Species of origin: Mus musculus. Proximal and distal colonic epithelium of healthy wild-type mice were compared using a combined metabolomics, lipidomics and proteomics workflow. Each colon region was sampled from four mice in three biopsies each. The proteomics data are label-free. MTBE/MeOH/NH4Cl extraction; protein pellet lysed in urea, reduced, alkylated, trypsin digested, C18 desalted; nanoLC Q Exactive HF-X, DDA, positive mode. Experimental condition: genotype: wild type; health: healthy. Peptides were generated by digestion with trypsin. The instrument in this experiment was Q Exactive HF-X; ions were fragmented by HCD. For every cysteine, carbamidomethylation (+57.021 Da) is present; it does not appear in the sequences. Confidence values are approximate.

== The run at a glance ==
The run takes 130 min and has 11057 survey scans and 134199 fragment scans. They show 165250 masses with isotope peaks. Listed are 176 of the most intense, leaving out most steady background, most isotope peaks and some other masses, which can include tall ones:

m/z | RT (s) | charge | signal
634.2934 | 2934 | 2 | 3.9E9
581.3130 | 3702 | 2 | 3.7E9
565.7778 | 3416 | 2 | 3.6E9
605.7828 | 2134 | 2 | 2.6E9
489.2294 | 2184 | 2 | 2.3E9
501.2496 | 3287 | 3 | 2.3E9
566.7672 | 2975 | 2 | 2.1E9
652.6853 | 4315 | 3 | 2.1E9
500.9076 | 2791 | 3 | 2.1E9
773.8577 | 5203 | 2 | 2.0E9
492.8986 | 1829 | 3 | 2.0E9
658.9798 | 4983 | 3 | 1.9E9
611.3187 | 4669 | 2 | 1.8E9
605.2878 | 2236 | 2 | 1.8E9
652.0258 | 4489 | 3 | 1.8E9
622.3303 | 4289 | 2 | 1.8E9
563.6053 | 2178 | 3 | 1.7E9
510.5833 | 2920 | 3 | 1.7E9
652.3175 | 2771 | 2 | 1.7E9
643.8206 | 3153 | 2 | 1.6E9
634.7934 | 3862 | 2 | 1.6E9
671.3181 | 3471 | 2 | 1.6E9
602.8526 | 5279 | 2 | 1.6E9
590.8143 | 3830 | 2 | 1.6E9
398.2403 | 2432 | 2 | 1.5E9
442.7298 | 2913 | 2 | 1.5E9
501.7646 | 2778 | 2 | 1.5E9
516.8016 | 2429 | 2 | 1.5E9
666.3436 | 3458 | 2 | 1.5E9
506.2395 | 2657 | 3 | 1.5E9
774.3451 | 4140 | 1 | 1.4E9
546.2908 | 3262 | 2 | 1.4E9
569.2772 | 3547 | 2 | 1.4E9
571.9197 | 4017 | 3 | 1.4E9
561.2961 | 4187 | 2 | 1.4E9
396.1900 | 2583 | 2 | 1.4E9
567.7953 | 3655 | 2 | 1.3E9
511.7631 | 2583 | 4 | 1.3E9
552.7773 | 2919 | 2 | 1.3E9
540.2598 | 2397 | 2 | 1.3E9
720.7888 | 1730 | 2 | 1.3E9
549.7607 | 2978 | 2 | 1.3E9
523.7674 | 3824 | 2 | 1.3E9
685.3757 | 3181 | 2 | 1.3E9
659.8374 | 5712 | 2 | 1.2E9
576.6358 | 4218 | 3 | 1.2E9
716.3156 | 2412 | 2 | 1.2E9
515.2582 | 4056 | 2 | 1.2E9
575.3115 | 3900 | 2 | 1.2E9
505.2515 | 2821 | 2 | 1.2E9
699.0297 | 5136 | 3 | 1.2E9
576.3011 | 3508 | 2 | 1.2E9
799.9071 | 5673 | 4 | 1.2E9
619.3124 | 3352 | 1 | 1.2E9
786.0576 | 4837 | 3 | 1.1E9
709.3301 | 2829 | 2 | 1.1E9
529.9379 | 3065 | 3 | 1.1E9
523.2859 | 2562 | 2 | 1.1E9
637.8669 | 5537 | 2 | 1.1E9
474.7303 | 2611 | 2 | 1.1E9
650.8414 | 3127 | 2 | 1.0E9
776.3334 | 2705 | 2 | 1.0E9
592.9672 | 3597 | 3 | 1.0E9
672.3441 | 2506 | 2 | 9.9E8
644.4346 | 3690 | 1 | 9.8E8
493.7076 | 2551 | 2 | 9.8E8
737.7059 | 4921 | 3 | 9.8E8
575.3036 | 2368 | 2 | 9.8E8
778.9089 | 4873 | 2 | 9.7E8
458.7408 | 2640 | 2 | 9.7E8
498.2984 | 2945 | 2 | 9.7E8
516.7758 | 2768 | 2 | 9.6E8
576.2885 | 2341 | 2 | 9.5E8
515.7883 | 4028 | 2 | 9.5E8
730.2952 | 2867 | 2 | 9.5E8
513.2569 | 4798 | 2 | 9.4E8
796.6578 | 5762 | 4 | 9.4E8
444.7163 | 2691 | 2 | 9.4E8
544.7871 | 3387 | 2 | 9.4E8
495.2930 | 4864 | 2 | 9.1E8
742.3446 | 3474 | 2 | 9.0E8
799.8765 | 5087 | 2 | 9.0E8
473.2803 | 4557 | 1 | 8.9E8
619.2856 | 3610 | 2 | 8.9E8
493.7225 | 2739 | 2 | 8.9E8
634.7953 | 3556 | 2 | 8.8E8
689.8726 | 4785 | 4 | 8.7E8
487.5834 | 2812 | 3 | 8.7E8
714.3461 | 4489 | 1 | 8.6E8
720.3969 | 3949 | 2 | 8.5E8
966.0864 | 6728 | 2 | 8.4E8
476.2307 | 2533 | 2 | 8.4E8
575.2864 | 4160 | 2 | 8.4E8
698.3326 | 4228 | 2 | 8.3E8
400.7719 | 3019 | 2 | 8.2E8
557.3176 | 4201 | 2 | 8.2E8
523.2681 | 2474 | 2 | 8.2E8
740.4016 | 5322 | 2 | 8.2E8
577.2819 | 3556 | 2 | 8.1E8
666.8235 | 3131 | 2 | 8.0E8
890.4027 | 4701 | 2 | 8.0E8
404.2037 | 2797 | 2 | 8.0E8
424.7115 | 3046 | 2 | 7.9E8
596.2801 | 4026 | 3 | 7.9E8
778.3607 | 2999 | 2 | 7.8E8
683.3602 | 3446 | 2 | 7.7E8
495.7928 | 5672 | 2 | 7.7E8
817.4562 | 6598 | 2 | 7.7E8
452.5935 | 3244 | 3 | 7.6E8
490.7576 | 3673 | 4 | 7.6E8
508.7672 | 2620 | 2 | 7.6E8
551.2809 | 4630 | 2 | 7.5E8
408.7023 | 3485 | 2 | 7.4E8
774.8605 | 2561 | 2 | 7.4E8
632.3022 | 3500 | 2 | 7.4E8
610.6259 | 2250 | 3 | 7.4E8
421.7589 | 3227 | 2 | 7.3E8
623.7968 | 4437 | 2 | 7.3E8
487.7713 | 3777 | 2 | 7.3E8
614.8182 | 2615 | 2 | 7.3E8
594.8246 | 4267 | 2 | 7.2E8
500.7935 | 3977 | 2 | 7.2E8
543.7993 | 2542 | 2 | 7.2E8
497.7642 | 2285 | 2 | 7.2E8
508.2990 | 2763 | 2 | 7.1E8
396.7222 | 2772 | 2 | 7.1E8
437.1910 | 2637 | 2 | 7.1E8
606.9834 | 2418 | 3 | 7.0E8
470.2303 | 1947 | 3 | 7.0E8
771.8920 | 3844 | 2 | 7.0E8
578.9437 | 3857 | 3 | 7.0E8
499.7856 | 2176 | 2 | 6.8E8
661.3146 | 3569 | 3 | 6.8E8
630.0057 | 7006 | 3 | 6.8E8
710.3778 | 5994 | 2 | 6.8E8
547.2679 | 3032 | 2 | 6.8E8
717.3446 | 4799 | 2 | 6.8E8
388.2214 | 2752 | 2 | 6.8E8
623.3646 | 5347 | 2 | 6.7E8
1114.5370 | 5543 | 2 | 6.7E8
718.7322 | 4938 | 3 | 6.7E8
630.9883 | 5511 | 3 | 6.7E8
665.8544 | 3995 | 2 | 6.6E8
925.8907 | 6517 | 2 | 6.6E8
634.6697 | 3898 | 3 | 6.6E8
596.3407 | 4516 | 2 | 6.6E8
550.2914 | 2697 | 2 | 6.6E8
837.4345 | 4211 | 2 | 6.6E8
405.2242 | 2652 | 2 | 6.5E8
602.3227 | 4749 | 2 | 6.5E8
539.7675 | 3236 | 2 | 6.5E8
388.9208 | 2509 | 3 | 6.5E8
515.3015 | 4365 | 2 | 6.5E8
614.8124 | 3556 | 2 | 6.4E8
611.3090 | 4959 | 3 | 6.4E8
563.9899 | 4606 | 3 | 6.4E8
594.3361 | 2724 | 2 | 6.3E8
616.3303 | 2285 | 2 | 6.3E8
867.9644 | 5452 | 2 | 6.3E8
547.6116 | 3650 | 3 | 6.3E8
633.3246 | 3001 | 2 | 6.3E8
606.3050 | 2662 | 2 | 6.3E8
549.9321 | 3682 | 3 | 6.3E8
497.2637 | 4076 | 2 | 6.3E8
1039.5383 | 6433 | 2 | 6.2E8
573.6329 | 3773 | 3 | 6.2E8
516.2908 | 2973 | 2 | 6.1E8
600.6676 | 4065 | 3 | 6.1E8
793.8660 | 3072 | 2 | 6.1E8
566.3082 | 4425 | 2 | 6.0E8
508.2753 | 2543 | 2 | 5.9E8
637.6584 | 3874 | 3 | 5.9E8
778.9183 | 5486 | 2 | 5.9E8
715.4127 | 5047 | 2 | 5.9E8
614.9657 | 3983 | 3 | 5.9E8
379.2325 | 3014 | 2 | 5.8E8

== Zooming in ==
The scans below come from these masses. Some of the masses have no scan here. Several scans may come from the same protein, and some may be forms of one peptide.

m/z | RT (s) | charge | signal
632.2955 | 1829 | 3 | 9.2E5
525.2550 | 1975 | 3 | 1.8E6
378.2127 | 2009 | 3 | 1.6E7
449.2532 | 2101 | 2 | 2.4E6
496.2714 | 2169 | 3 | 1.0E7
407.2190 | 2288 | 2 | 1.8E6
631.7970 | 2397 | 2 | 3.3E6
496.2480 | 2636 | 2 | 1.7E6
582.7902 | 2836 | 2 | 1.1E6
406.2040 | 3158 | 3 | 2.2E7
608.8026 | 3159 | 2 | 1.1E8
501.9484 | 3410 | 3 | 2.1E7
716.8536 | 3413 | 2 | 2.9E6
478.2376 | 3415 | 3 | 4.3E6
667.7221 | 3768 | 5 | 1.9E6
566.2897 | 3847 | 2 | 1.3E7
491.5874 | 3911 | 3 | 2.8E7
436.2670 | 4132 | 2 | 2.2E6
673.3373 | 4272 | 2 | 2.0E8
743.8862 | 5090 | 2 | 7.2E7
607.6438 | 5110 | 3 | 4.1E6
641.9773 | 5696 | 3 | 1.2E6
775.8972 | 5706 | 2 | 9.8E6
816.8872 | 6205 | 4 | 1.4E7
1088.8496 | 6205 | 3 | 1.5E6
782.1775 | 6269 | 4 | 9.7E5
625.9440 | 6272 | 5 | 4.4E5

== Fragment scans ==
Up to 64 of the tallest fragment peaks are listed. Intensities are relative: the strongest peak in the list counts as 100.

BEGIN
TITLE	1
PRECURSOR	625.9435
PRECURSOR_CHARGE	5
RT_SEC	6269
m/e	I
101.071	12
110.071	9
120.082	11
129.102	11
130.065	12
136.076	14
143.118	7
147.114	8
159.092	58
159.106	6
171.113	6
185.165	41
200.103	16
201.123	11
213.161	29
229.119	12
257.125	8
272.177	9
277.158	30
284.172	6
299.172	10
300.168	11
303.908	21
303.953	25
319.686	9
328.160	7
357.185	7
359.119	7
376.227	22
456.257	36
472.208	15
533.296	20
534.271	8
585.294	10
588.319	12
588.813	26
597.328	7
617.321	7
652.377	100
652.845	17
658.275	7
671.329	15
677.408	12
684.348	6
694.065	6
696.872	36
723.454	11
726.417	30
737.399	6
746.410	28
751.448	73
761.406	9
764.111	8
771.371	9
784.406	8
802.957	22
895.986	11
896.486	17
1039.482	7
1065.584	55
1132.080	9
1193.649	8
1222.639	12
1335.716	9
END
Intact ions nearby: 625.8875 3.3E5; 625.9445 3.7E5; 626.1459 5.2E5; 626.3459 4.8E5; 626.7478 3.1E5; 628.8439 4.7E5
Ions assigned: 101.071 -> immonium Q | 110.071 -> immonium H | 129.102 -> y1-H2O | 136.076 -> immonium Y | 143.118 -> int(GL-CO) | 147.114 -> y1 | 159.092 -> immonium W | 171.113 -> int(GL) | 185.165 -> int(VI-CO) | 200.103 -> int(AQ) | 201.123 -> int(DI-CO) | 213.161 -> int(VI) | 229.119 -> int(DI) | 257.125 -> int(QQ) | 272.177 -> int(LW-CO) | 277.158 -> b5^2 | 284.172 -> y2 | 299.172 -> int(VAQ) | 300.168 -> int(LW) | 328.160 -> int(AQQ) | 359.119 -> int(DADG) | 376.227 -> b7^2 | 456.257 -> b4 | 533.296 -> y9^2 | 534.271 -> y4 | 588.319 -> y10-H2O^2 | 588.813 -> y10-NH3^2 | 597.328 -> y10^2 | 652.377 -> b6 | 652.845 -> y11-NH3^2 | 671.329 -> y5 | 696.872 -> y12^2 | 723.454 -> a7 | 737.399 -> y13-H2O^2 | 746.410 -> y13^2 | 751.448 -> b7 | 761.406 -> b14^2 | 784.406 -> y6 | 802.957 -> y14^2 | 895.986 -> y15^2 | 896.486 -> y15^2+i | 1065.584 -> y9 | 1193.649 -> y10 | 1222.639 -> b12 | 1335.716 -> b13
Call: ARDIPVVIDADGLWLVAQQPALIHSYHK, 0.99
From: ATP-dependent (S)-NAD(P)H-hydrate dehydratase (Naxd, Q9CZ42)

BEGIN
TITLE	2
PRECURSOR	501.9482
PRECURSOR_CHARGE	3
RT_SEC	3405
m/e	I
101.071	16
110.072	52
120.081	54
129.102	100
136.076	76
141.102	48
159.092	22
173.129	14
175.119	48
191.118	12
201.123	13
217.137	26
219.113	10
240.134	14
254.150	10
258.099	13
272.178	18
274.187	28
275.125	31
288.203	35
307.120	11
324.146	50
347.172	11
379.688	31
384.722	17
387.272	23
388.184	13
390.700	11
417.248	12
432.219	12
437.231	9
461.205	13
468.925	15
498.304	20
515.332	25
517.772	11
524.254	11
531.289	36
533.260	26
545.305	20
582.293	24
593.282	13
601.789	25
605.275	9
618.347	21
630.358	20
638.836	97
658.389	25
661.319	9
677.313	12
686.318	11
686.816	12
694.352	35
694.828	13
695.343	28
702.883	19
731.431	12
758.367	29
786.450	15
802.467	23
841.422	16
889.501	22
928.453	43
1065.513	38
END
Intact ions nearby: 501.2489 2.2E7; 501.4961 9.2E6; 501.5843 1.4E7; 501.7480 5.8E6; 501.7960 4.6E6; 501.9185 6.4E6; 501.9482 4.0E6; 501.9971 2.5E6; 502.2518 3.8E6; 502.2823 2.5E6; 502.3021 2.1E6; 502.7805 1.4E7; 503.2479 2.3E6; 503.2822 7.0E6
Ions assigned: 120.081 -> immonium F | 175.119 -> y1 | 288.203 -> y2 | 468.925 -> y11^3 | 517.772 -> y8^2 | 531.289 -> y4 | 582.293 -> y9^2 | 638.836 -> y10^2 | 702.883 -> y11^2
Call: VKLEAERFENLR, 0.98
From: Serine--tRNA ligase, cytoplasmic (Sars1, P26638)
Likely interfering peptide: IWHHSFYNELR, charge 3, m/z 501.25; its peaks: 417.248 -> y3 | 437.231 -> b3 | 661.319 -> b5 | 694.352 -> y5 | 841.422 -> y6 | 928.453 -> y7 | 1065.513 -> y8

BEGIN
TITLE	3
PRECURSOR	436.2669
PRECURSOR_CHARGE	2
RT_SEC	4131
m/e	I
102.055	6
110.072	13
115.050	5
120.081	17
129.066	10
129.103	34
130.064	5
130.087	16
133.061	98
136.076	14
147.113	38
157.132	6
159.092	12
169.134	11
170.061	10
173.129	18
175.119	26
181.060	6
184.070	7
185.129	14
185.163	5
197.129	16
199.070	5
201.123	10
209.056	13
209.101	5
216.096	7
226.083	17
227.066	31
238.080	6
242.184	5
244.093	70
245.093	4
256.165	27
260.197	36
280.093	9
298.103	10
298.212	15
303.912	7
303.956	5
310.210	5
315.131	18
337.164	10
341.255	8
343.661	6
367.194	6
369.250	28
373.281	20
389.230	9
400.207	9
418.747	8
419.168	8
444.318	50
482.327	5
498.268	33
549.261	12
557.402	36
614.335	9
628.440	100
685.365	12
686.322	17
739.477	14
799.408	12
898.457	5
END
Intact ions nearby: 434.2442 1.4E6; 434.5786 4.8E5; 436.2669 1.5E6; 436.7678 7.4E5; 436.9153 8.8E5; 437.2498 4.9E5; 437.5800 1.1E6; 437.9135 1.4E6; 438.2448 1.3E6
Ions assigned: 129.103 -> y1-H2O | 130.087 -> y1-NH3 | 147.113 -> y1 | 157.132 -> int(AI-CO) | 185.129 -> int(AI) | 216.096 -> a2 | 226.083 -> b2-H2O | 227.066 -> b2-NH3 | 244.093 -> b2 | 256.165 -> int(AIA) | 260.197 -> y2 | 298.103 -> b3-NH3 | 298.212 -> int(IAL) | 315.131 -> b3 | 369.250 -> int(AIAL) | 373.281 -> y3 | 444.318 -> y4 | 557.402 -> y5 | 628.440 -> y6 | 739.477 -> y7-NH3
Call: DQAIALLK, 0.99
From: Tensin-2 (Tns2, Q8CGB6)

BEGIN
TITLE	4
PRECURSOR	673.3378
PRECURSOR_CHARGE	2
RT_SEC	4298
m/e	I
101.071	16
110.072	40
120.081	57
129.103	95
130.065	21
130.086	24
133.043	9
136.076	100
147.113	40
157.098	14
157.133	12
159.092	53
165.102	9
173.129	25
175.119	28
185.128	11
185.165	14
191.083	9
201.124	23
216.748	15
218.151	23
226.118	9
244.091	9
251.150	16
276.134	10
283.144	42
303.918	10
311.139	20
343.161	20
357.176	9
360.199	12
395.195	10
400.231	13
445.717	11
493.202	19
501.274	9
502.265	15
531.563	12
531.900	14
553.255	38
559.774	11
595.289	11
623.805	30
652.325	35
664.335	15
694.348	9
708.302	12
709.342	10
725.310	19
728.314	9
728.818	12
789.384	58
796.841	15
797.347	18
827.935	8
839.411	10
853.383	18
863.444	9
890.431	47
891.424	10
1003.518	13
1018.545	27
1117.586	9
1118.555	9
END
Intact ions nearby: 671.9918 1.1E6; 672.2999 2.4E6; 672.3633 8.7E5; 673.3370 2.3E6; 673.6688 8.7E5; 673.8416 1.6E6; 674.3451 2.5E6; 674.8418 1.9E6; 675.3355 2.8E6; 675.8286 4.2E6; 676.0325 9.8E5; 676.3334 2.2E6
Ions assigned: 110.072 -> immonium H | 120.081 -> immonium F | 129.103 -> a2 | 133.043 -> immonium C(cam) | 157.098 -> b2 | 175.119 -> y1 | 244.091 -> int(GAD) | 343.161 -> b4 | 357.176 -> int(GADL) | 395.195 -> y6^2 | 445.717 -> y7^2 | 502.265 -> y8^2 | 553.255 -> y4 | 559.774 -> y9^2 | 595.289 -> y10^2 | 623.805 -> y11^2 | 652.325 -> y5 | 664.335 -> prec-H2O^2 | 694.348 -> b7 | 789.384 -> y6 | 890.431 -> y7 | 1003.518 -> y8 | 1118.555 -> y9
Call: VGADLTHVFCAR, 0.99
From: ATP-dependent (S)-NAD(P)H-hydrate dehydratase (Naxd, Q9CZ42)

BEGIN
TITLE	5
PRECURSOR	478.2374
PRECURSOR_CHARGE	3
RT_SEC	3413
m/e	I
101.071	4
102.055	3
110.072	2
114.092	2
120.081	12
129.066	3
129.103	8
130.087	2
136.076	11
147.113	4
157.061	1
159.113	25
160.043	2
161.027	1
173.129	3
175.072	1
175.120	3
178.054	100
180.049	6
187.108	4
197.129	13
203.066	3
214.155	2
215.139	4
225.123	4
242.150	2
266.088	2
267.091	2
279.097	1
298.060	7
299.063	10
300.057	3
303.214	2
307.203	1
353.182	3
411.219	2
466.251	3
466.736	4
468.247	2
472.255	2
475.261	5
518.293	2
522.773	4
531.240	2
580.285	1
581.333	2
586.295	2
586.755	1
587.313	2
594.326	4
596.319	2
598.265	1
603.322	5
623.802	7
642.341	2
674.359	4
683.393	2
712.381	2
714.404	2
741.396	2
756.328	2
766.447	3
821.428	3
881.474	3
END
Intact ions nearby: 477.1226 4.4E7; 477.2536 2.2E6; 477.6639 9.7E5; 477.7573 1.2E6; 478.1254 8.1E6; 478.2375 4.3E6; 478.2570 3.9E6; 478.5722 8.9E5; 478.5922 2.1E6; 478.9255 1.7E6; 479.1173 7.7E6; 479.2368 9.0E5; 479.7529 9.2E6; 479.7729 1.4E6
Ions assigned: 120.081 -> immonium F | 129.103 -> y1-H2O | 130.087 -> y1-NH3 | 136.076 -> immonium Y | 147.113 -> y1 | 159.113 -> a2 | 187.108 -> b2 | 468.247 -> y4 | 522.773 -> y9^2 | 580.285 -> y10^2 | 581.333 -> y5 | 623.802 -> y11^2 | 766.447 -> y7 | 881.474 -> y8
Call: SVSDYDGKLSSFK, 0.99
From: Protein disulfide-isomerase (P4hb, P09103)
Likely interfering peptide: QIEIQFAQGDRK, charge 3, m/z 478.26; its peaks: 242.150 -> b2 | 303.214 -> y2 | 475.261 -> y4 | 603.322 -> y5 | 674.359 -> y6 | 821.428 -> y7

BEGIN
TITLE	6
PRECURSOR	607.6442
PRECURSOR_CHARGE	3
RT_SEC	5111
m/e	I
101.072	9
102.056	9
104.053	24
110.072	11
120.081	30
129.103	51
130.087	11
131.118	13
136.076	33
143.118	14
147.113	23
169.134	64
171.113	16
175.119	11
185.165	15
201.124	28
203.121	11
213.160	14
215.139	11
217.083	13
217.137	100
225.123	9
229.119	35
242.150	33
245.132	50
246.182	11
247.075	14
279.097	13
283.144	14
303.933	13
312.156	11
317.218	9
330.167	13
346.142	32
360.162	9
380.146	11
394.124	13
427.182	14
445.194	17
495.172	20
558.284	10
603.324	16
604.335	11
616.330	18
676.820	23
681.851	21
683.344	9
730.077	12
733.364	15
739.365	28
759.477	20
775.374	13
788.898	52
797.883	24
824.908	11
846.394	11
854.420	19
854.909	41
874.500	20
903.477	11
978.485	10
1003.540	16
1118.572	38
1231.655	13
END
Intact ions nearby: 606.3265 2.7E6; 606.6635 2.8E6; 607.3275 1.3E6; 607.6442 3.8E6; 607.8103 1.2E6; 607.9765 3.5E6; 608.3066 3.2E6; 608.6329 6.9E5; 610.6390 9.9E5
Ions assigned: 102.056 -> immonium E | 104.053 -> immonium M | 129.103 -> y1-H2O | 130.087 -> y1-NH3 | 147.113 -> y1 | 217.137 -> a2 | 245.132 -> b2 | 317.218 -> y3 | 346.142 -> int(MVD) | 360.162 -> int(DML) | 616.330 -> y12^2 | 681.851 -> y13^2 | 739.365 -> y14^2 | 759.477 -> y8 | 788.898 -> y15^2 | 854.420 -> y16^2 | 874.500 -> y9 | 1003.540 -> y10 | 1118.572 -> y11 | 1231.655 -> y12
Call: IMVDMLDEDGSGKLGLK, 0.99
From: Calpain-2 catalytic subunit (Capn2, O08529)

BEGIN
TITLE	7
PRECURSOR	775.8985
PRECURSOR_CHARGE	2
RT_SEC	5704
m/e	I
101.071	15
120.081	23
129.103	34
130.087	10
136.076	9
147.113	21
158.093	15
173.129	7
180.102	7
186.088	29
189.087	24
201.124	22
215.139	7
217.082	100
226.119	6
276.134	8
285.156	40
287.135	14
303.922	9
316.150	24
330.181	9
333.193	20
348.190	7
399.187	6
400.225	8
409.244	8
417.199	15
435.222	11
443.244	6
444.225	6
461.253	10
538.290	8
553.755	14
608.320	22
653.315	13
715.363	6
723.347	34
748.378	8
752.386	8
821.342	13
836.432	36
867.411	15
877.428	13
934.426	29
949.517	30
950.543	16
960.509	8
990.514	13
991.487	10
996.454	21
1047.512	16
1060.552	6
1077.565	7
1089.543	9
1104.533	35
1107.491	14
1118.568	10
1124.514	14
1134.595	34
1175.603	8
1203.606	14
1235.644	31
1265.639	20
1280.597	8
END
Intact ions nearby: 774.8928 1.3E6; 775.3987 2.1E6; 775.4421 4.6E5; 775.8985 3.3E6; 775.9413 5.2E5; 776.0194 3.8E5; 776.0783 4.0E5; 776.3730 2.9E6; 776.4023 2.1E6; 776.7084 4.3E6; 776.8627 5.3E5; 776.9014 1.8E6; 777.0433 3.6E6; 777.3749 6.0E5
Ions assigned: 101.071 -> immonium Q | 120.081 -> immonium F | 129.103 -> y1-H2O | 130.087 -> y1-NH3 | 147.113 -> y1 | 158.093 -> int(GQ-CO) | 173.129 -> int(VT-CO) | 186.088 -> int(GQ) | 189.087 -> a2 | 201.124 -> int(VT) | 217.082 -> b2 | 276.134 -> int(FQ) | 287.135 -> int(TGQ) | 316.150 -> b3 | 333.193 -> y2 | 399.187 -> b4-H2O | 417.199 -> b4 | 443.244 -> y3-H2O | 444.225 -> y3-NH3 | 461.253 -> y3 | 608.320 -> y4 | 715.363 -> b7 | 723.347 -> y5 | 836.432 -> y6 | 949.517 -> y7 | 1060.552 -> y8-NH3 | 1077.565 -> y8 | 1134.595 -> y9 | 1235.644 -> y10
Call: SEVTGQLIDFQWK, 0.99
From: COMM domain-containing protein 6 (Commd6, Q3V4B5)
Likely interfering peptide: ADYDREALLGVQEDVDEYVK, charge 3, m/z 776.37; its peaks: 409.244 -> y3 | 538.290 -> y4 | 653.315 -> y5 | 752.386 -> y6 | 821.342 -> b7 | 867.411 -> y7 | 934.426 -> b8 | 996.454 -> y8 | 1047.512 -> b9 | 1104.533 -> b10 | 1124.514 -> y9 | 1203.606 -> b11 | 1280.597 -> y11

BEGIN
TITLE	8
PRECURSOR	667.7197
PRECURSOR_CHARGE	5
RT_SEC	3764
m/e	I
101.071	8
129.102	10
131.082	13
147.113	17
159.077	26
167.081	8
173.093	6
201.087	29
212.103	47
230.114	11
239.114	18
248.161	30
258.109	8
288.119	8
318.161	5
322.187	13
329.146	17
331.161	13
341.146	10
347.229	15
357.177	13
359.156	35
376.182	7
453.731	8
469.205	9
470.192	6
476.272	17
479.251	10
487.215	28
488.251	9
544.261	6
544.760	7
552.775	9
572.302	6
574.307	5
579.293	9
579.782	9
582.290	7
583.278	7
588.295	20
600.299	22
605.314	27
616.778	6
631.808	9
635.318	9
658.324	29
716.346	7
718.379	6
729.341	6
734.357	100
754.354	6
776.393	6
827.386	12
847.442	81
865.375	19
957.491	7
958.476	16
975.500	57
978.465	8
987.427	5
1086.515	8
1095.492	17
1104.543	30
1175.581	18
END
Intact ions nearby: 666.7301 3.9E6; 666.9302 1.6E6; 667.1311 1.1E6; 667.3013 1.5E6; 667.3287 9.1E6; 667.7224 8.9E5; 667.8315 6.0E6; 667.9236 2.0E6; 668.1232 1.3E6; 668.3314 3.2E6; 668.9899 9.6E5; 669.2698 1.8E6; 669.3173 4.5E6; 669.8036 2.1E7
Ions assigned: 101.071 -> immonium Q | 131.082 -> a2 | 159.077 -> b2 | 318.161 -> y5^2 | 322.187 -> y2 | 453.731 -> b8^2 | 479.251 -> y12^3 | 574.307 -> b10^2 | 635.318 -> y5 | 718.379 -> y12^2 | 827.386 -> b14^2
Call: ASTRPQHQIQFDEDMDSSLKQEKPTDFR, 0.90
From: Small ribosomal subunit protein mS31 (Mrps31, Q61733)
Likely interfering peptide: ASAEQIEEEVTK, charge 2, m/z 667.33; its peaks: 147.113 -> y1 | 230.114 -> b3 | 248.161 -> y2 | 347.229 -> y3 | 359.156 -> b4 | 476.272 -> y4 | 487.215 -> b5 | 600.299 -> b6 | 605.314 -> y5 | 729.341 -> b7 | 734.357 -> y6 | 847.442 -> y7 | 975.500 -> y8 | 987.427 -> b9 | 1104.543 -> y9 | 1175.581 -> y10

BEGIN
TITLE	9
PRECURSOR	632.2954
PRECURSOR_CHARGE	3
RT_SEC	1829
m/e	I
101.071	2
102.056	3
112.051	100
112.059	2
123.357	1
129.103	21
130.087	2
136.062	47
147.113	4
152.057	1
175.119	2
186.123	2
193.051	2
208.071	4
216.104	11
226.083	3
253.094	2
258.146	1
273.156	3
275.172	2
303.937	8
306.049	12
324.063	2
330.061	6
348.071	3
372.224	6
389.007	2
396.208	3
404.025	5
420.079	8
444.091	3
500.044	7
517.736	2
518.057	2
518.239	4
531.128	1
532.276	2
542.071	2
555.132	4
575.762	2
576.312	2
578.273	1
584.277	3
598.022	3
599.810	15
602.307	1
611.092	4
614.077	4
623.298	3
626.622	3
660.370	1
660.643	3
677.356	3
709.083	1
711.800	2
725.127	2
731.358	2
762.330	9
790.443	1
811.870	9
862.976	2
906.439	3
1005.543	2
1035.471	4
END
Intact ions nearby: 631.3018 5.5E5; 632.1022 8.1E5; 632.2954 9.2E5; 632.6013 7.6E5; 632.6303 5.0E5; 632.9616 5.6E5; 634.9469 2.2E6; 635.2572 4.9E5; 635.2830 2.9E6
Ions assigned: 101.071 -> immonium Q | 102.056 -> immonium E | 129.103 -> y1-H2O | 130.087 -> y1-NH3 | 147.113 -> y1 | 258.146 -> y2-NH3 | 273.156 -> b3 | 275.172 -> y2 | 372.224 -> b4 | 396.208 -> y6^2 | 518.239 -> y8^2 | 532.276 -> y4 | 584.277 -> y14^3 | 602.307 -> b6 | 626.622 -> prec-NH3^3 | 660.370 -> y5 | 711.800 -> y11^2 | 731.358 -> b7 | 762.330 -> y12^2 | 811.870 -> y13^2 | 906.439 -> y7 | 1035.471 -> y8
Call: SGKVTEEEEDMKQEQK, 0.99
From: HIRA-interacting protein 3 (Hirip3, Q8BLH7)

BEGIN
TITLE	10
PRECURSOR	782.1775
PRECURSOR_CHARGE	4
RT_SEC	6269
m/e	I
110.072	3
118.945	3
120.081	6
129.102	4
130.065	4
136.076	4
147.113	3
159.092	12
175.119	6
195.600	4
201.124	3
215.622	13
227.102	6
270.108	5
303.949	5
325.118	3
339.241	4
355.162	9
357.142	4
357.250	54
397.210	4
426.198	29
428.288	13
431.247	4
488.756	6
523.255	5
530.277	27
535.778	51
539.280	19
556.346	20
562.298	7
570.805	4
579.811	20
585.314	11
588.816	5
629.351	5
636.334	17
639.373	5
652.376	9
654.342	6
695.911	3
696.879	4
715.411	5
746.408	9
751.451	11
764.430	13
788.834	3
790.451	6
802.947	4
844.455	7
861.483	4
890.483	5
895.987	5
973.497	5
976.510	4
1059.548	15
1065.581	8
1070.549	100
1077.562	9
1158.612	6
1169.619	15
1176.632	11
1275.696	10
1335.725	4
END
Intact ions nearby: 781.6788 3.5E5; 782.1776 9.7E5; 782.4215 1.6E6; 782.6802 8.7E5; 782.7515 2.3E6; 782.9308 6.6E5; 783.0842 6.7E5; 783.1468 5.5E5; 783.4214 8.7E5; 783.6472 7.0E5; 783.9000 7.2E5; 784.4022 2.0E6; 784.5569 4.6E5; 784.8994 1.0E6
Same neutral mass as scan 1, at another charge and at about the same time. The peaks in common include scan 1's b7, b13, y1, y9, y12^2, y13^2, y14^2 and y15^2.
Ions assigned: 110.072 -> immonium H | 129.102 -> y1-H2O | 136.076 -> immonium Y | 147.113 -> y1 | 159.092 -> immonium W | 588.816 -> y10-NH3^2 | 652.376 -> b6 | 696.879 -> y12^2 | 746.408 -> y13^2 | 751.451 -> b7 | 802.947 -> y14^2 | 895.987 -> y15^2 | 1065.581 -> y9 | 1335.725 -> b13
Call: ARDIPVVIDADGLWLVAQQPALIHSYHK, 0.90
From: ATP-dependent (S)-NAD(P)H-hydrate dehydratase (Naxd, Q9CZ42)
Likely interfering peptide: EHLSLPLADTVVPEEAQDLIR, charge 3, m/z 782.42; its peaks: 175.119 -> y1 | 715.411 -> y6 | 844.455 -> y7 | 861.483 -> b8 | 973.497 -> y8 | 976.510 -> b9 | 1070.549 -> y9 | 1077.562 -> b10 | 1169.619 -> y10 | 1176.632 -> b11 | 1275.696 -> b12

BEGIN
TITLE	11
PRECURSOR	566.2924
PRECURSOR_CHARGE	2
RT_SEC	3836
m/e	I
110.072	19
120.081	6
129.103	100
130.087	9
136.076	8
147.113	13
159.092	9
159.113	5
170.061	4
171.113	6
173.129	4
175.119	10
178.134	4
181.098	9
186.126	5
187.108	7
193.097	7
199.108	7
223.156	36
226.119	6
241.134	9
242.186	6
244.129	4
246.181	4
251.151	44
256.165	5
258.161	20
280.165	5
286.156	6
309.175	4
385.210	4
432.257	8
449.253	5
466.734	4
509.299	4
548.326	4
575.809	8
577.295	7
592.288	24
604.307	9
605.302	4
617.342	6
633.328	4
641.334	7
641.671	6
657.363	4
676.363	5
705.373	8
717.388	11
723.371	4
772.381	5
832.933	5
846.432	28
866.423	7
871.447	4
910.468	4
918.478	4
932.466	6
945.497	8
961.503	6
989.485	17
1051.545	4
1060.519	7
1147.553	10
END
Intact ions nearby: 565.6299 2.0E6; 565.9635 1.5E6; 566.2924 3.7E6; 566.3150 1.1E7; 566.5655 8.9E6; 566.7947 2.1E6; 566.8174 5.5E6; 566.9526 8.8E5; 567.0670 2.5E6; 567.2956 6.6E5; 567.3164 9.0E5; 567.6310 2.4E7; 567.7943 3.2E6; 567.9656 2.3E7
Ions assigned: 159.092 -> immonium W | 175.119 -> y1 | 258.161 -> a2 | 286.156 -> b2 | 604.307 -> y5 | 717.388 -> y6 | 846.432 -> y7 | 945.497 -> y8
Call: WVEISNEVR, 0.99
From: Nucleolar transcription factor 1 (Ubtf, P25976)

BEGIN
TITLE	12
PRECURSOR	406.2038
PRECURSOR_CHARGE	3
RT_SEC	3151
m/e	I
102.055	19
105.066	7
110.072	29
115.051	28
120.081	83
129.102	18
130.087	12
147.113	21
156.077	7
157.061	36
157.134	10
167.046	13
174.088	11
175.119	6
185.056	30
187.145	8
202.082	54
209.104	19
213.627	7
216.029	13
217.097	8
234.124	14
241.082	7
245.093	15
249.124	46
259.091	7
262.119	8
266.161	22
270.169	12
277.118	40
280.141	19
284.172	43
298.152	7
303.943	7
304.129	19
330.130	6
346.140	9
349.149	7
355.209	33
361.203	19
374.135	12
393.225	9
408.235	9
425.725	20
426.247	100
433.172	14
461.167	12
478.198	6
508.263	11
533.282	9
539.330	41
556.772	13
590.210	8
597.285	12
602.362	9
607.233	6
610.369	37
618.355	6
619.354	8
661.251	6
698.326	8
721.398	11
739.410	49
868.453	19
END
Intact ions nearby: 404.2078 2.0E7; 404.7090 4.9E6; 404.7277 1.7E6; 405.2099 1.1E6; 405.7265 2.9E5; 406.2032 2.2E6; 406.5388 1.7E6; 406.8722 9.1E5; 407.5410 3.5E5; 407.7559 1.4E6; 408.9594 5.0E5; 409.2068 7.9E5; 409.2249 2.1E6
Ions assigned: 102.055 -> immonium E | 110.072 -> immonium H | 120.081 -> immonium F | 129.102 -> y1-H2O | 130.087 -> y1-NH3 | 147.113 -> y1 | 174.088 -> a2 | 185.056 -> b2-NH3 | 202.082 -> b2 | 209.104 -> int(AH) | 213.627 -> y4^2 | 234.124 -> int(NF-CO) | 241.082 -> int(EE-H2O) | 249.124 -> int(FE-CO) | 259.091 -> int(EE) | 262.119 -> int(NF) | 266.161 -> y2-H2O | 270.169 -> y5^2 | 277.118 -> int(FE) | 280.141 -> int(AAH) | 284.172 -> y2 | 330.130 -> int(EEA) | 349.149 -> b3 | 355.209 -> y3 | 361.203 -> y7-H2O^2 | 393.225 -> int(LAAH) | 408.235 -> y4-H2O | 425.725 -> y8-H2O^2 | 426.247 -> y4 | 461.167 -> b4-NH3 | 478.198 -> b4 | 508.263 -> y9^2 | 539.330 -> y5 | 556.772 -> y10-NH3^2 | 590.210 -> b5-NH3 | 607.233 -> b5 | 610.369 -> y6 | 661.251 -> b6-NH3 | 721.398 -> y7-H2O | 739.410 -> y7 | 868.453 -> y8
Call: SNFEEALAAHK, 0.99
From: Protein disulfide-isomerase (P4hb, P09103)

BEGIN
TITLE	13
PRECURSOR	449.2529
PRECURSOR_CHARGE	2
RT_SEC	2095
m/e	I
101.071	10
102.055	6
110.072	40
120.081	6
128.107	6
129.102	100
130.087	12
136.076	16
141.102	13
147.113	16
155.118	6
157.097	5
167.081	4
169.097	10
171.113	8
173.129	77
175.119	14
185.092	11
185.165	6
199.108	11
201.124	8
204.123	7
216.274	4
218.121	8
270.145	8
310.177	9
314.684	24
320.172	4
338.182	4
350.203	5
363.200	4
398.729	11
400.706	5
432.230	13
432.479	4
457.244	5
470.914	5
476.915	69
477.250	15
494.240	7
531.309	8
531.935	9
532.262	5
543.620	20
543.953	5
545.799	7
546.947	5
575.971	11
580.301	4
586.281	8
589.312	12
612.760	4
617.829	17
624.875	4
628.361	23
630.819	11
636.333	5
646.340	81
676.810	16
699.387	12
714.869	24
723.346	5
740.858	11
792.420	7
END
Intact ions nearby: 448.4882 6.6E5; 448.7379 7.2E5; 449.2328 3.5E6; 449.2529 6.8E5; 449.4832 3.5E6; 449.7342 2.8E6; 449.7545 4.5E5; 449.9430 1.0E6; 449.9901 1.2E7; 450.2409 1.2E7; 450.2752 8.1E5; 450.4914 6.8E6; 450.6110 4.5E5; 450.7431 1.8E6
Ions assigned: nothing assigned
Call: unknown

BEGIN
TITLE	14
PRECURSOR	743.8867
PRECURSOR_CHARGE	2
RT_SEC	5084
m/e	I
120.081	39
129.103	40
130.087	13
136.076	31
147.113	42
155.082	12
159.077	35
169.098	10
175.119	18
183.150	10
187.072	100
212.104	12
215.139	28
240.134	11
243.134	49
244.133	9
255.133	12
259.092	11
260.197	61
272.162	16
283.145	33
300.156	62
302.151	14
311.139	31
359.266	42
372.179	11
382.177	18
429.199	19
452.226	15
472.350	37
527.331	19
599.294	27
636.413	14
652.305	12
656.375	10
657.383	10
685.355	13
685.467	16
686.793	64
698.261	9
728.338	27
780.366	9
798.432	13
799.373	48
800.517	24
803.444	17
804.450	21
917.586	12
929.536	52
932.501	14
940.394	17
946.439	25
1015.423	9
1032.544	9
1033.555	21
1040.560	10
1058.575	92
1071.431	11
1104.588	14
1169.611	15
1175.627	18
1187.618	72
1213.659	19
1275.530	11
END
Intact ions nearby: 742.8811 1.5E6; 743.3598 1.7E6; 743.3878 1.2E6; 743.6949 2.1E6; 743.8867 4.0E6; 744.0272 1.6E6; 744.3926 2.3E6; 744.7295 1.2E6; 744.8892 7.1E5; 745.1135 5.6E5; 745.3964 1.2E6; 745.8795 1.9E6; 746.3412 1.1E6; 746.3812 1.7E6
Ions assigned: 129.103 -> y1-H2O | 130.087 -> y1-NH3 | 147.113 -> y1 | 159.077 -> a2 | 187.072 -> b2 | 215.139 -> int(LE-CO) | 243.134 -> int(LE) | 259.092 -> int(EE) | 260.197 -> y2 | 272.162 -> a3 | 300.156 -> b3 | 359.266 -> y3 | 372.179 -> int(LEE) | 429.199 -> b4 | 472.350 -> y4 | 685.467 -> y6 | 929.536 -> y8 | 1015.423 -> b9 | 1040.560 -> y9-H2O | 1058.575 -> y9 | 1169.611 -> y10-H2O | 1187.618 -> y10
Call: DALEEEDNVLVLK, 0.99
From: Protein disulfide-isomerase (P4hb, P09103)

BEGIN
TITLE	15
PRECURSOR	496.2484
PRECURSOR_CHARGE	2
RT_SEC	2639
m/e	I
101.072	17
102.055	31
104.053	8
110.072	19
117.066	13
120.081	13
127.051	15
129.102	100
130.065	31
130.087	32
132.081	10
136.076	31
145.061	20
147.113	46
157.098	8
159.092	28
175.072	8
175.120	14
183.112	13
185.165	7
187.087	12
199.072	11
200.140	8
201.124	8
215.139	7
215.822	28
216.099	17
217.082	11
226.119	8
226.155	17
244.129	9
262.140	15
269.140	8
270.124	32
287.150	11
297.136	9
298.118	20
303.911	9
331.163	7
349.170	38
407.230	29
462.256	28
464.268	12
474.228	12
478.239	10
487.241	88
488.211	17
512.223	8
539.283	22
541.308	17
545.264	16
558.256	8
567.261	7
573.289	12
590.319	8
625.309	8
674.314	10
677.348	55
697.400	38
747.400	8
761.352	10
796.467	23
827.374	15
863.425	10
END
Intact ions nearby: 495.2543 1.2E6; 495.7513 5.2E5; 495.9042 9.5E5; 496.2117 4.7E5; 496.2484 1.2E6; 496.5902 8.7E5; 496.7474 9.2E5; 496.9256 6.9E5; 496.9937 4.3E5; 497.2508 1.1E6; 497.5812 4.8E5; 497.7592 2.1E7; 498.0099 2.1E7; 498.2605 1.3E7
Ions assigned: 101.072 -> a1 | 129.102 -> y1-H2O | 130.087 -> y1-NH3 | 147.113 -> y1 | 159.092 -> immonium W | 244.129 -> y2-H2O | 262.140 -> y2 | 287.150 -> a2 | 297.136 -> b2-H2O | 298.118 -> b2-NH3 | 331.163 -> y3-H2O | 349.170 -> y3 | 462.256 -> y4 | 487.241 -> prec-H2O^2 | 512.223 -> b4-H2O | 573.289 -> y5-NH3 | 590.319 -> y5 | 625.309 -> b5-H2O | 677.348 -> y6 | 827.374 -> b7-H2O | 863.425 -> y7
Call: QWSQLSDK, 0.99
From: Nucleolar transcription factor 1 (Ubtf, P25976)
Likely interfering peptide: SRTEAESWYQTK, charge 3, m/z 495.90; its peaks: 474.228 -> b4 | 539.283 -> y4 | 545.264 -> b5 | 674.314 -> b6

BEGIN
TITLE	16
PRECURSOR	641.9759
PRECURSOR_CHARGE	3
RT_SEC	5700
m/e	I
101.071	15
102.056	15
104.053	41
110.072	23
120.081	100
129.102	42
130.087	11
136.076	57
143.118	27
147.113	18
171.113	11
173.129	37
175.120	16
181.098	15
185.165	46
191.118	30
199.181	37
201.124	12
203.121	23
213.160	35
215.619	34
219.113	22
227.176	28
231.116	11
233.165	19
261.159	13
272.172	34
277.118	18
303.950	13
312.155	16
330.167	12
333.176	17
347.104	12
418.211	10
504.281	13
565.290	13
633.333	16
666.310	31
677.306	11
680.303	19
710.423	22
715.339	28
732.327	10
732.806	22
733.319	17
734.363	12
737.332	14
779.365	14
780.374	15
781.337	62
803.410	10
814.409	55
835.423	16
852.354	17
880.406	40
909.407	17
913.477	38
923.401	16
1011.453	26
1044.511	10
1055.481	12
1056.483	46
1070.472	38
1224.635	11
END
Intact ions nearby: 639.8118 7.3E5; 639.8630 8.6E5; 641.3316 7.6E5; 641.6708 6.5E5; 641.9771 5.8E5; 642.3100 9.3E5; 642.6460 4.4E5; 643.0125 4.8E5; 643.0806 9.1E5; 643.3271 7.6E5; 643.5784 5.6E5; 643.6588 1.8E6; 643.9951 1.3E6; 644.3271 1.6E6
Ions assigned: 102.056 -> immonium E | 104.053 -> immonium M | 110.072 -> immonium H | 120.081 -> immonium F | 129.102 -> y1-H2O | 130.087 -> y1-NH3 | 136.076 -> immonium Y | 147.113 -> y1 | 333.176 -> y3 | 666.310 -> y6 | 715.339 -> b6 | 781.337 -> y7 | 814.409 -> b7 | 880.406 -> y8 | 913.477 -> b8 | 1011.453 -> y9 | 1044.511 -> b9
Call: YSHVDLVVMVDGFEGEK, 0.99
From: Serine--tRNA ligase, cytoplasmic (Sars1, P26638)

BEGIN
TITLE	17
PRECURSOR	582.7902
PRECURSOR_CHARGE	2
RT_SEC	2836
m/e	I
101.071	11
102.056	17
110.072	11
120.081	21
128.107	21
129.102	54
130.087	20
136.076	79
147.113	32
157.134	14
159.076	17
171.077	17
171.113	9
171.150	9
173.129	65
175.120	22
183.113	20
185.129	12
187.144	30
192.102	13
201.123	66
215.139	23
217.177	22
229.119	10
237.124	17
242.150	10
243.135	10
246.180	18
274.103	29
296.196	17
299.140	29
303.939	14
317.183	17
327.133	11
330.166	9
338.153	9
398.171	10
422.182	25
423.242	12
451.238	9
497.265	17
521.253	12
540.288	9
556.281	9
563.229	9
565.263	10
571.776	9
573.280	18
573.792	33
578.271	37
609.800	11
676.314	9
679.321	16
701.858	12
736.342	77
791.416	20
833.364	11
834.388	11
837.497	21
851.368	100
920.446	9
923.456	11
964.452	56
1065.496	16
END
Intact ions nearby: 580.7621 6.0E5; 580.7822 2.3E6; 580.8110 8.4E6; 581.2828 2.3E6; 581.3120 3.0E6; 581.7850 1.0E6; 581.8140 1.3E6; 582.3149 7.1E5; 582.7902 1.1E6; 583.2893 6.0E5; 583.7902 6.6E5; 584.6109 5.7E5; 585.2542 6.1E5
Ions assigned: 159.076 -> int(GT) | 173.129 -> a2 | 175.120 -> y1 | 183.113 -> b2-H2O | 187.144 -> int(TI-CO) | 201.123 -> b2 | 215.139 -> int(TI) | 229.119 -> int(ID) | 274.103 -> int(DGT) | 296.196 -> b3-H2O | 330.166 -> int(TID) | 422.182 -> y3 | 521.253 -> y4 | 578.271 -> y5 | 679.321 -> y6 | 736.342 -> y7 | 833.364 -> y8-H2O | 851.368 -> y8 | 964.452 -> y9 | 1065.496 -> y10
Call: VTIDGTGVSCR, 0.99
From: Tensin-2 (Tns2, Q8CGB6)

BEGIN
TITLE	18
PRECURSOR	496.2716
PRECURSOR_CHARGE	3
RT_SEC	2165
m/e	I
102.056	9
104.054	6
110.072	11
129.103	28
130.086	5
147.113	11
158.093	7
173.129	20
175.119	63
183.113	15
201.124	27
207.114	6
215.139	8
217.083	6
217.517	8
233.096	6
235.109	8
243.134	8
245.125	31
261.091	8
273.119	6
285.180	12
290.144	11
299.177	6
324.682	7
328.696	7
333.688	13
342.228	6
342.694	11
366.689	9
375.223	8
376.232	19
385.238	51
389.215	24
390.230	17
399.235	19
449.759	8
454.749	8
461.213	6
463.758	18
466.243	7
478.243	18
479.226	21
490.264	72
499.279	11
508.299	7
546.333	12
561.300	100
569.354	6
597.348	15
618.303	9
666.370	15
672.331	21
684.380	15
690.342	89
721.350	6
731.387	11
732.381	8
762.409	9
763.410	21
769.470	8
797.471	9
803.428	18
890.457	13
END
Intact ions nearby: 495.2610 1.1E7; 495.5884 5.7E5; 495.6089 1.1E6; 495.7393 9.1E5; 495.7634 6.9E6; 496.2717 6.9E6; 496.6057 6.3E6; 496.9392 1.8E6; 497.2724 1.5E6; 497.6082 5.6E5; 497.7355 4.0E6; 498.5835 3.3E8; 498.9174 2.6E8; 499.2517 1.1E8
Ions assigned: 102.056 -> immonium E | 158.093 -> y1-NH3 | 173.129 -> int(SL-CO) | 175.119 -> y1 | 183.113 -> int(SL-H2O) | 201.124 -> int(SL) | 215.139 -> int(LE-CO) | 243.134 -> int(LE) | 273.119 -> y2-NH3 | 290.144 -> y2 | 299.177 -> b6^2 | 333.688 -> b7-H2O^2 | 342.228 -> b3 | 342.694 -> b7^2 | 389.215 -> y3 | 390.230 -> b8-H2O^2 | 399.235 -> b8^2 | 454.749 -> b9-H2O^2 | 463.758 -> b9^2 | 490.264 -> y4 | 499.279 -> b10^2 | 508.299 -> b5-H2O | 561.300 -> y5 | 569.354 -> a6 | 597.348 -> b6 | 666.370 -> b7-H2O | 672.331 -> y6-H2O | 684.380 -> b7 | 690.342 -> y6 | 769.470 -> a8 | 797.471 -> b8 | 803.428 -> y7 | 890.457 -> y8
Call: GRKPSASLEATVDR, 0.99
From: Small ribosomal subunit protein mS31 (Mrps31, Q61733)

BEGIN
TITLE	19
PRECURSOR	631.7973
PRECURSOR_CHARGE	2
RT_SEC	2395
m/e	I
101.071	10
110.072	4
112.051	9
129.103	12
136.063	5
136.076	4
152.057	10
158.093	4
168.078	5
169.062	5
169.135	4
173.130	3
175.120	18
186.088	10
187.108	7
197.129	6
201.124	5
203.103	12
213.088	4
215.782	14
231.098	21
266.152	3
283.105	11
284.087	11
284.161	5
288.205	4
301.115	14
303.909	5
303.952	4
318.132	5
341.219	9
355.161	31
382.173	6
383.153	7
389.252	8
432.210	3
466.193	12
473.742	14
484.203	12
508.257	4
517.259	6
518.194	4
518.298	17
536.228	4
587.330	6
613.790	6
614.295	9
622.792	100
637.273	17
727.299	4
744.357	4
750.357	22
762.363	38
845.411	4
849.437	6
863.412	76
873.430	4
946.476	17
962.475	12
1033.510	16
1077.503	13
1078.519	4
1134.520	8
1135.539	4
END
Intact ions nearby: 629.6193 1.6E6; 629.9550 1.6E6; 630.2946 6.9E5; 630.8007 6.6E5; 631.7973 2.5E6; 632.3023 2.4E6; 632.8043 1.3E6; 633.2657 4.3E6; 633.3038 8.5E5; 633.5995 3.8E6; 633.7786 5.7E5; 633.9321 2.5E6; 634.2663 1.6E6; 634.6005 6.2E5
Ions assigned: 101.071 -> a1 | 158.093 -> a2 | 168.078 -> b2-H2O | 169.062 -> b2-NH3 | 173.130 -> int(VT-CO) | 175.120 -> y1 | 186.088 -> b2 | 201.124 -> int(VT) | 203.103 -> int(TE-CO) | 213.088 -> int(TE-H2O) | 231.098 -> int(TE) | 283.105 -> b3-H2O | 284.087 -> b3-NH3 | 288.205 -> y2 | 301.115 -> b3 | 382.173 -> b4-H2O | 383.153 -> b4-NH3 | 389.252 -> y3 | 432.210 -> y7^2 | 484.203 -> b5-NH3 | 518.298 -> y4 | 622.792 -> prec-H2O^2 | 727.299 -> b7-H2O | 744.357 -> y6-H2O | 762.363 -> y6 | 845.411 -> y7-H2O | 863.412 -> y7 | 962.475 -> y8 | 1077.503 -> y9 | 1134.520 -> y10
Call: QGDVTEDETIR, 0.99
From: Vacuolar protein-sorting-associated protein 36 (Vps36, Q91XD6)

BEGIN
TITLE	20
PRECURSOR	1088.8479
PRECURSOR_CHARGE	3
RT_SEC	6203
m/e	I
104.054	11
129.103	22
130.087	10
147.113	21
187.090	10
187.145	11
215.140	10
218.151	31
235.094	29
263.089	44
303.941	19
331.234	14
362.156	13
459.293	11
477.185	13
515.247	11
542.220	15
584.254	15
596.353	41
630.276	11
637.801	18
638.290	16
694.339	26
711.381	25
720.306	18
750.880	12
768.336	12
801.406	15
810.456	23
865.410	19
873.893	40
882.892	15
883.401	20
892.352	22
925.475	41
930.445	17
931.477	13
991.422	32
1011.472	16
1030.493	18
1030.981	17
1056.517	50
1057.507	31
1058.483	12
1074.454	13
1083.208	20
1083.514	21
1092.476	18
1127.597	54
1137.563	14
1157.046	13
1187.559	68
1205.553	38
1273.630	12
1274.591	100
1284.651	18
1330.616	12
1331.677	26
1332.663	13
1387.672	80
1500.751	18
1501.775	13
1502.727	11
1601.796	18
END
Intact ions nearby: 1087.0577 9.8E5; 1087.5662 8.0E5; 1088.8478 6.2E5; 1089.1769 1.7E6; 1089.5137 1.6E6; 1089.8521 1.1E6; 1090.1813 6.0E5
Ions assigned: 104.054 -> immonium M | 129.103 -> y1-H2O | 130.087 -> y1-NH3 | 147.113 -> y1 | 187.145 -> int(TI-CO) | 215.140 -> int(TI) | 218.151 -> y2 | 235.094 -> a2 | 263.089 -> b2 | 331.234 -> y3 | 362.156 -> b3 | 459.293 -> y4 | 477.185 -> b4 | 596.353 -> y5 | 637.801 -> y11^2 | 694.339 -> y12^2 | 711.381 -> y6 | 720.306 -> b6 | 750.880 -> y13^2 | 768.336 -> b14^2 | 801.406 -> y14^2 | 810.456 -> y7 | 873.893 -> b17-H2O^2 | 882.892 -> b17^2 | 883.401 -> b17^2+i | 892.352 -> b8 | 925.475 -> y8 | 991.422 -> b9 | 1030.493 -> y19^2 | 1030.981 -> b20-NH3^2 | 1056.517 -> y9 | 1074.454 -> b10-H2O | 1092.476 -> b10 | 1137.563 -> y21^2 | 1187.559 -> y10 | 1205.553 -> b11 | 1274.591 -> y11 | 1387.672 -> y12 | 1500.751 -> y13 | 1601.796 -> y14
Call: MMVDKDGDVTITNDGATILSMMDVDHQIAK, 0.99
From: T-complex protein 1 subunit epsilon (Cct5, P80316)

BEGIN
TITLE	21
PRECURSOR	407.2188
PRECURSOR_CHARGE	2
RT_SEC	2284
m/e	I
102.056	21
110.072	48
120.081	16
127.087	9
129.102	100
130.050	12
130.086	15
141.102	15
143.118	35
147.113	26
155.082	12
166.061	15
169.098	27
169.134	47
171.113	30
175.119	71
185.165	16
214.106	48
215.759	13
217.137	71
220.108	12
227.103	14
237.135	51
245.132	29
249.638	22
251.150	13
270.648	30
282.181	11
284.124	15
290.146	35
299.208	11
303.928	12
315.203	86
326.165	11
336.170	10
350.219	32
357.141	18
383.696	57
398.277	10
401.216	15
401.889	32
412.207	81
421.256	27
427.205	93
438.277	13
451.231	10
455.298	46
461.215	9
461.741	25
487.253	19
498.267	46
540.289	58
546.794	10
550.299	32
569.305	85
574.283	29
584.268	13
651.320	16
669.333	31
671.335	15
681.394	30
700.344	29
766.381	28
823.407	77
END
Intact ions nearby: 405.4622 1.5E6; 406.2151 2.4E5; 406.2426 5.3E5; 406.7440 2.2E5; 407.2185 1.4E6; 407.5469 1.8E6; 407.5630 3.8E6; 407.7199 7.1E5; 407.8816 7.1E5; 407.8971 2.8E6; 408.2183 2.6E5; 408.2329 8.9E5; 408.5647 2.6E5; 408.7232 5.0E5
Ions assigned: 102.056 -> immonium E | 175.119 -> y1 | 217.137 -> a2 | 245.132 -> b2 | 249.638 -> y4^2 | 401.216 -> y3 | 498.267 -> y4 | 569.305 -> y5 | 700.344 -> y6
Call: IMAPPER, 0.99
From: Capping protein inhibiting regulator of actin like (Cracdl, E9Q3M9)
Likely interfering peptide: KGLVGPELHDR, charge 3, m/z 407.56; its peaks: 290.146 -> y2 | 299.208 -> b3 | 398.277 -> b4 | 427.205 -> y3 | 455.298 -> b5 | 540.289 -> y4 | 669.333 -> y5 | 681.394 -> b7 | 766.381 -> y6 | 823.407 -> y7

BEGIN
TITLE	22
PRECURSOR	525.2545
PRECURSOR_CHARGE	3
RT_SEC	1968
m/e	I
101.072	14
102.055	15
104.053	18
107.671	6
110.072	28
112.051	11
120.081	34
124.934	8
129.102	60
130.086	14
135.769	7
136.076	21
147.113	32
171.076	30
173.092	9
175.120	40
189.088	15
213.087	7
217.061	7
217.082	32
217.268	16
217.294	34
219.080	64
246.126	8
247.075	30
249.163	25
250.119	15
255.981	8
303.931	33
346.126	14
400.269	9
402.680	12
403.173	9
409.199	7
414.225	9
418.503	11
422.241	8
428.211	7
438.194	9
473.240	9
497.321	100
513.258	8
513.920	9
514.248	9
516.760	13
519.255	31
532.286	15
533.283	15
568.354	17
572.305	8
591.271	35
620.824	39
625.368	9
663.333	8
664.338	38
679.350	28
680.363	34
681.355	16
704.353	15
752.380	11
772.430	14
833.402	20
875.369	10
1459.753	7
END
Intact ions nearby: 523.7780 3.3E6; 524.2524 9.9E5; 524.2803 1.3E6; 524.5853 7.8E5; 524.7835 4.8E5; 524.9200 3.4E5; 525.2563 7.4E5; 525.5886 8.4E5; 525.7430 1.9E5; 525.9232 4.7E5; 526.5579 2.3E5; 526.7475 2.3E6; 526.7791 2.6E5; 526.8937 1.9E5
Ions assigned: 104.053 -> immonium M | 175.120 -> y1 | 219.080 -> a2 | 247.075 -> b2 | 249.163 -> y4^2 | 400.269 -> y3 | 428.211 -> int(PSKD) | 497.321 -> y4 | 519.255 -> prec-H2O^3 | 568.354 -> y5 | 572.305 -> y10^2 | 620.824 -> y11^2 | 664.338 -> y12^2 | 875.369 -> b8
Call: DMSPSKDNMAPPKR, 0.99
From: Capping protein inhibiting regulator of actin like (Cracdl, E9Q3M9)

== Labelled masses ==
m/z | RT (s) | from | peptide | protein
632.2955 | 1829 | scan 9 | SGKVTEEEEDMKQEQK | Hirip3
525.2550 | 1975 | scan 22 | DMSPSKDNMAPPKR | Cracdl
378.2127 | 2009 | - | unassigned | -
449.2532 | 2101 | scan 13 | unassigned | -
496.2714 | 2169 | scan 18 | GRKPSASLEATVDR | Mrps31
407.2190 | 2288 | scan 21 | IMAPPER | Cracdl
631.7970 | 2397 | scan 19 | QGDVTEDETIR | Vps36
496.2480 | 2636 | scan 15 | QWSQLSDK | Ubtf
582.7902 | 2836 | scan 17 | VTIDGTGVSCR | Tns2
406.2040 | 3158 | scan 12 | SNFEEALAAHK | P4hb
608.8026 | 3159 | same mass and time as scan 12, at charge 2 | SNFEEALAAHK | P4hb
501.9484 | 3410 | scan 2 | VKLEAERFENLR | Sars1
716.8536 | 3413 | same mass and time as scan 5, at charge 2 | SVSDYDGKLSSFK | P4hb
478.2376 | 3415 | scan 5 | SVSDYDGKLSSFK | P4hb
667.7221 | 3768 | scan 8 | ASTRPQHQIQFDEDMDSSLKQEKPTDFR | Mrps31
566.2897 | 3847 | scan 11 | WVEISNEVR | Ubtf
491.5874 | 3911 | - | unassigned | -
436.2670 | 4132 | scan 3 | DQAIALLK | Tns2
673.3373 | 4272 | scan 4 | VGADLTHVFCAR | Naxd
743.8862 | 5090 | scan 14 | DALEEEDNVLVLK | P4hb
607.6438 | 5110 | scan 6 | IMVDMLDEDGSGKLGLK | Capn2
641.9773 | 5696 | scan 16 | YSHVDLVVMVDGFEGEK | Sars1
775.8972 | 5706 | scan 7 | SEVTGQLIDFQWK | Commd6
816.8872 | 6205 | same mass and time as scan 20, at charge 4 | MMVDKDGDVTITNDGATILSMMDVDHQIAK | Cct5
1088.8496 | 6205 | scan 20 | MMVDKDGDVTITNDGATILSMMDVDHQIAK | Cct5
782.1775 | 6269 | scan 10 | ARDIPVVIDADGLWLVAQQPALIHSYHK | Naxd
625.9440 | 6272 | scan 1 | ARDIPVVIDADGLWLVAQQPALIHSYHK | Naxd

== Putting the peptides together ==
- Scans 1, 4 and 10: 2 peptides of ATP-dependent (S)-NAD(P)H-hydrate dehydratase (Naxd, Q9CZ42). These scans cover residues 95-106 and 169-196 of its 343 residues.
- Scans 2 and 16: 2 peptides of Serine--tRNA ligase, cytoplasmic (Sars1, P26638). These scans cover residues 122-133 and 168-184 of its 512 residues.
- Scans 3 and 17: 2 peptides of Tensin-2 (Tns2, Q8CGB6). These scans cover residues 51-61 and 1139-1146 of its 1400 residues.
- Scans 5, 12 and 14: 3 peptides of Protein disulfide-isomerase (P4hb, P09103). These scans cover residues 20-32, 34-44 and 266-278 of its 509 residues.
- Scans 8 and 18: 2 peptides of Small ribosomal subunit protein mS31 (Mrps31, Q61733). These scans cover residues 111-124 and 207-234 of its 384 residues.
- Scans 11 and 15: 2 peptides of Nucleolar transcription factor 1 (Ubtf, P25976). These scans cover residues 72-80 and 233-240 of its 765 residues.
- Scans 21 and 22: 2 peptides of Capping protein inhibiting regulator of actin like (Cracdl, E9Q3M9). These scans cover residues 463-476 and 498-504 of its 1175 residues.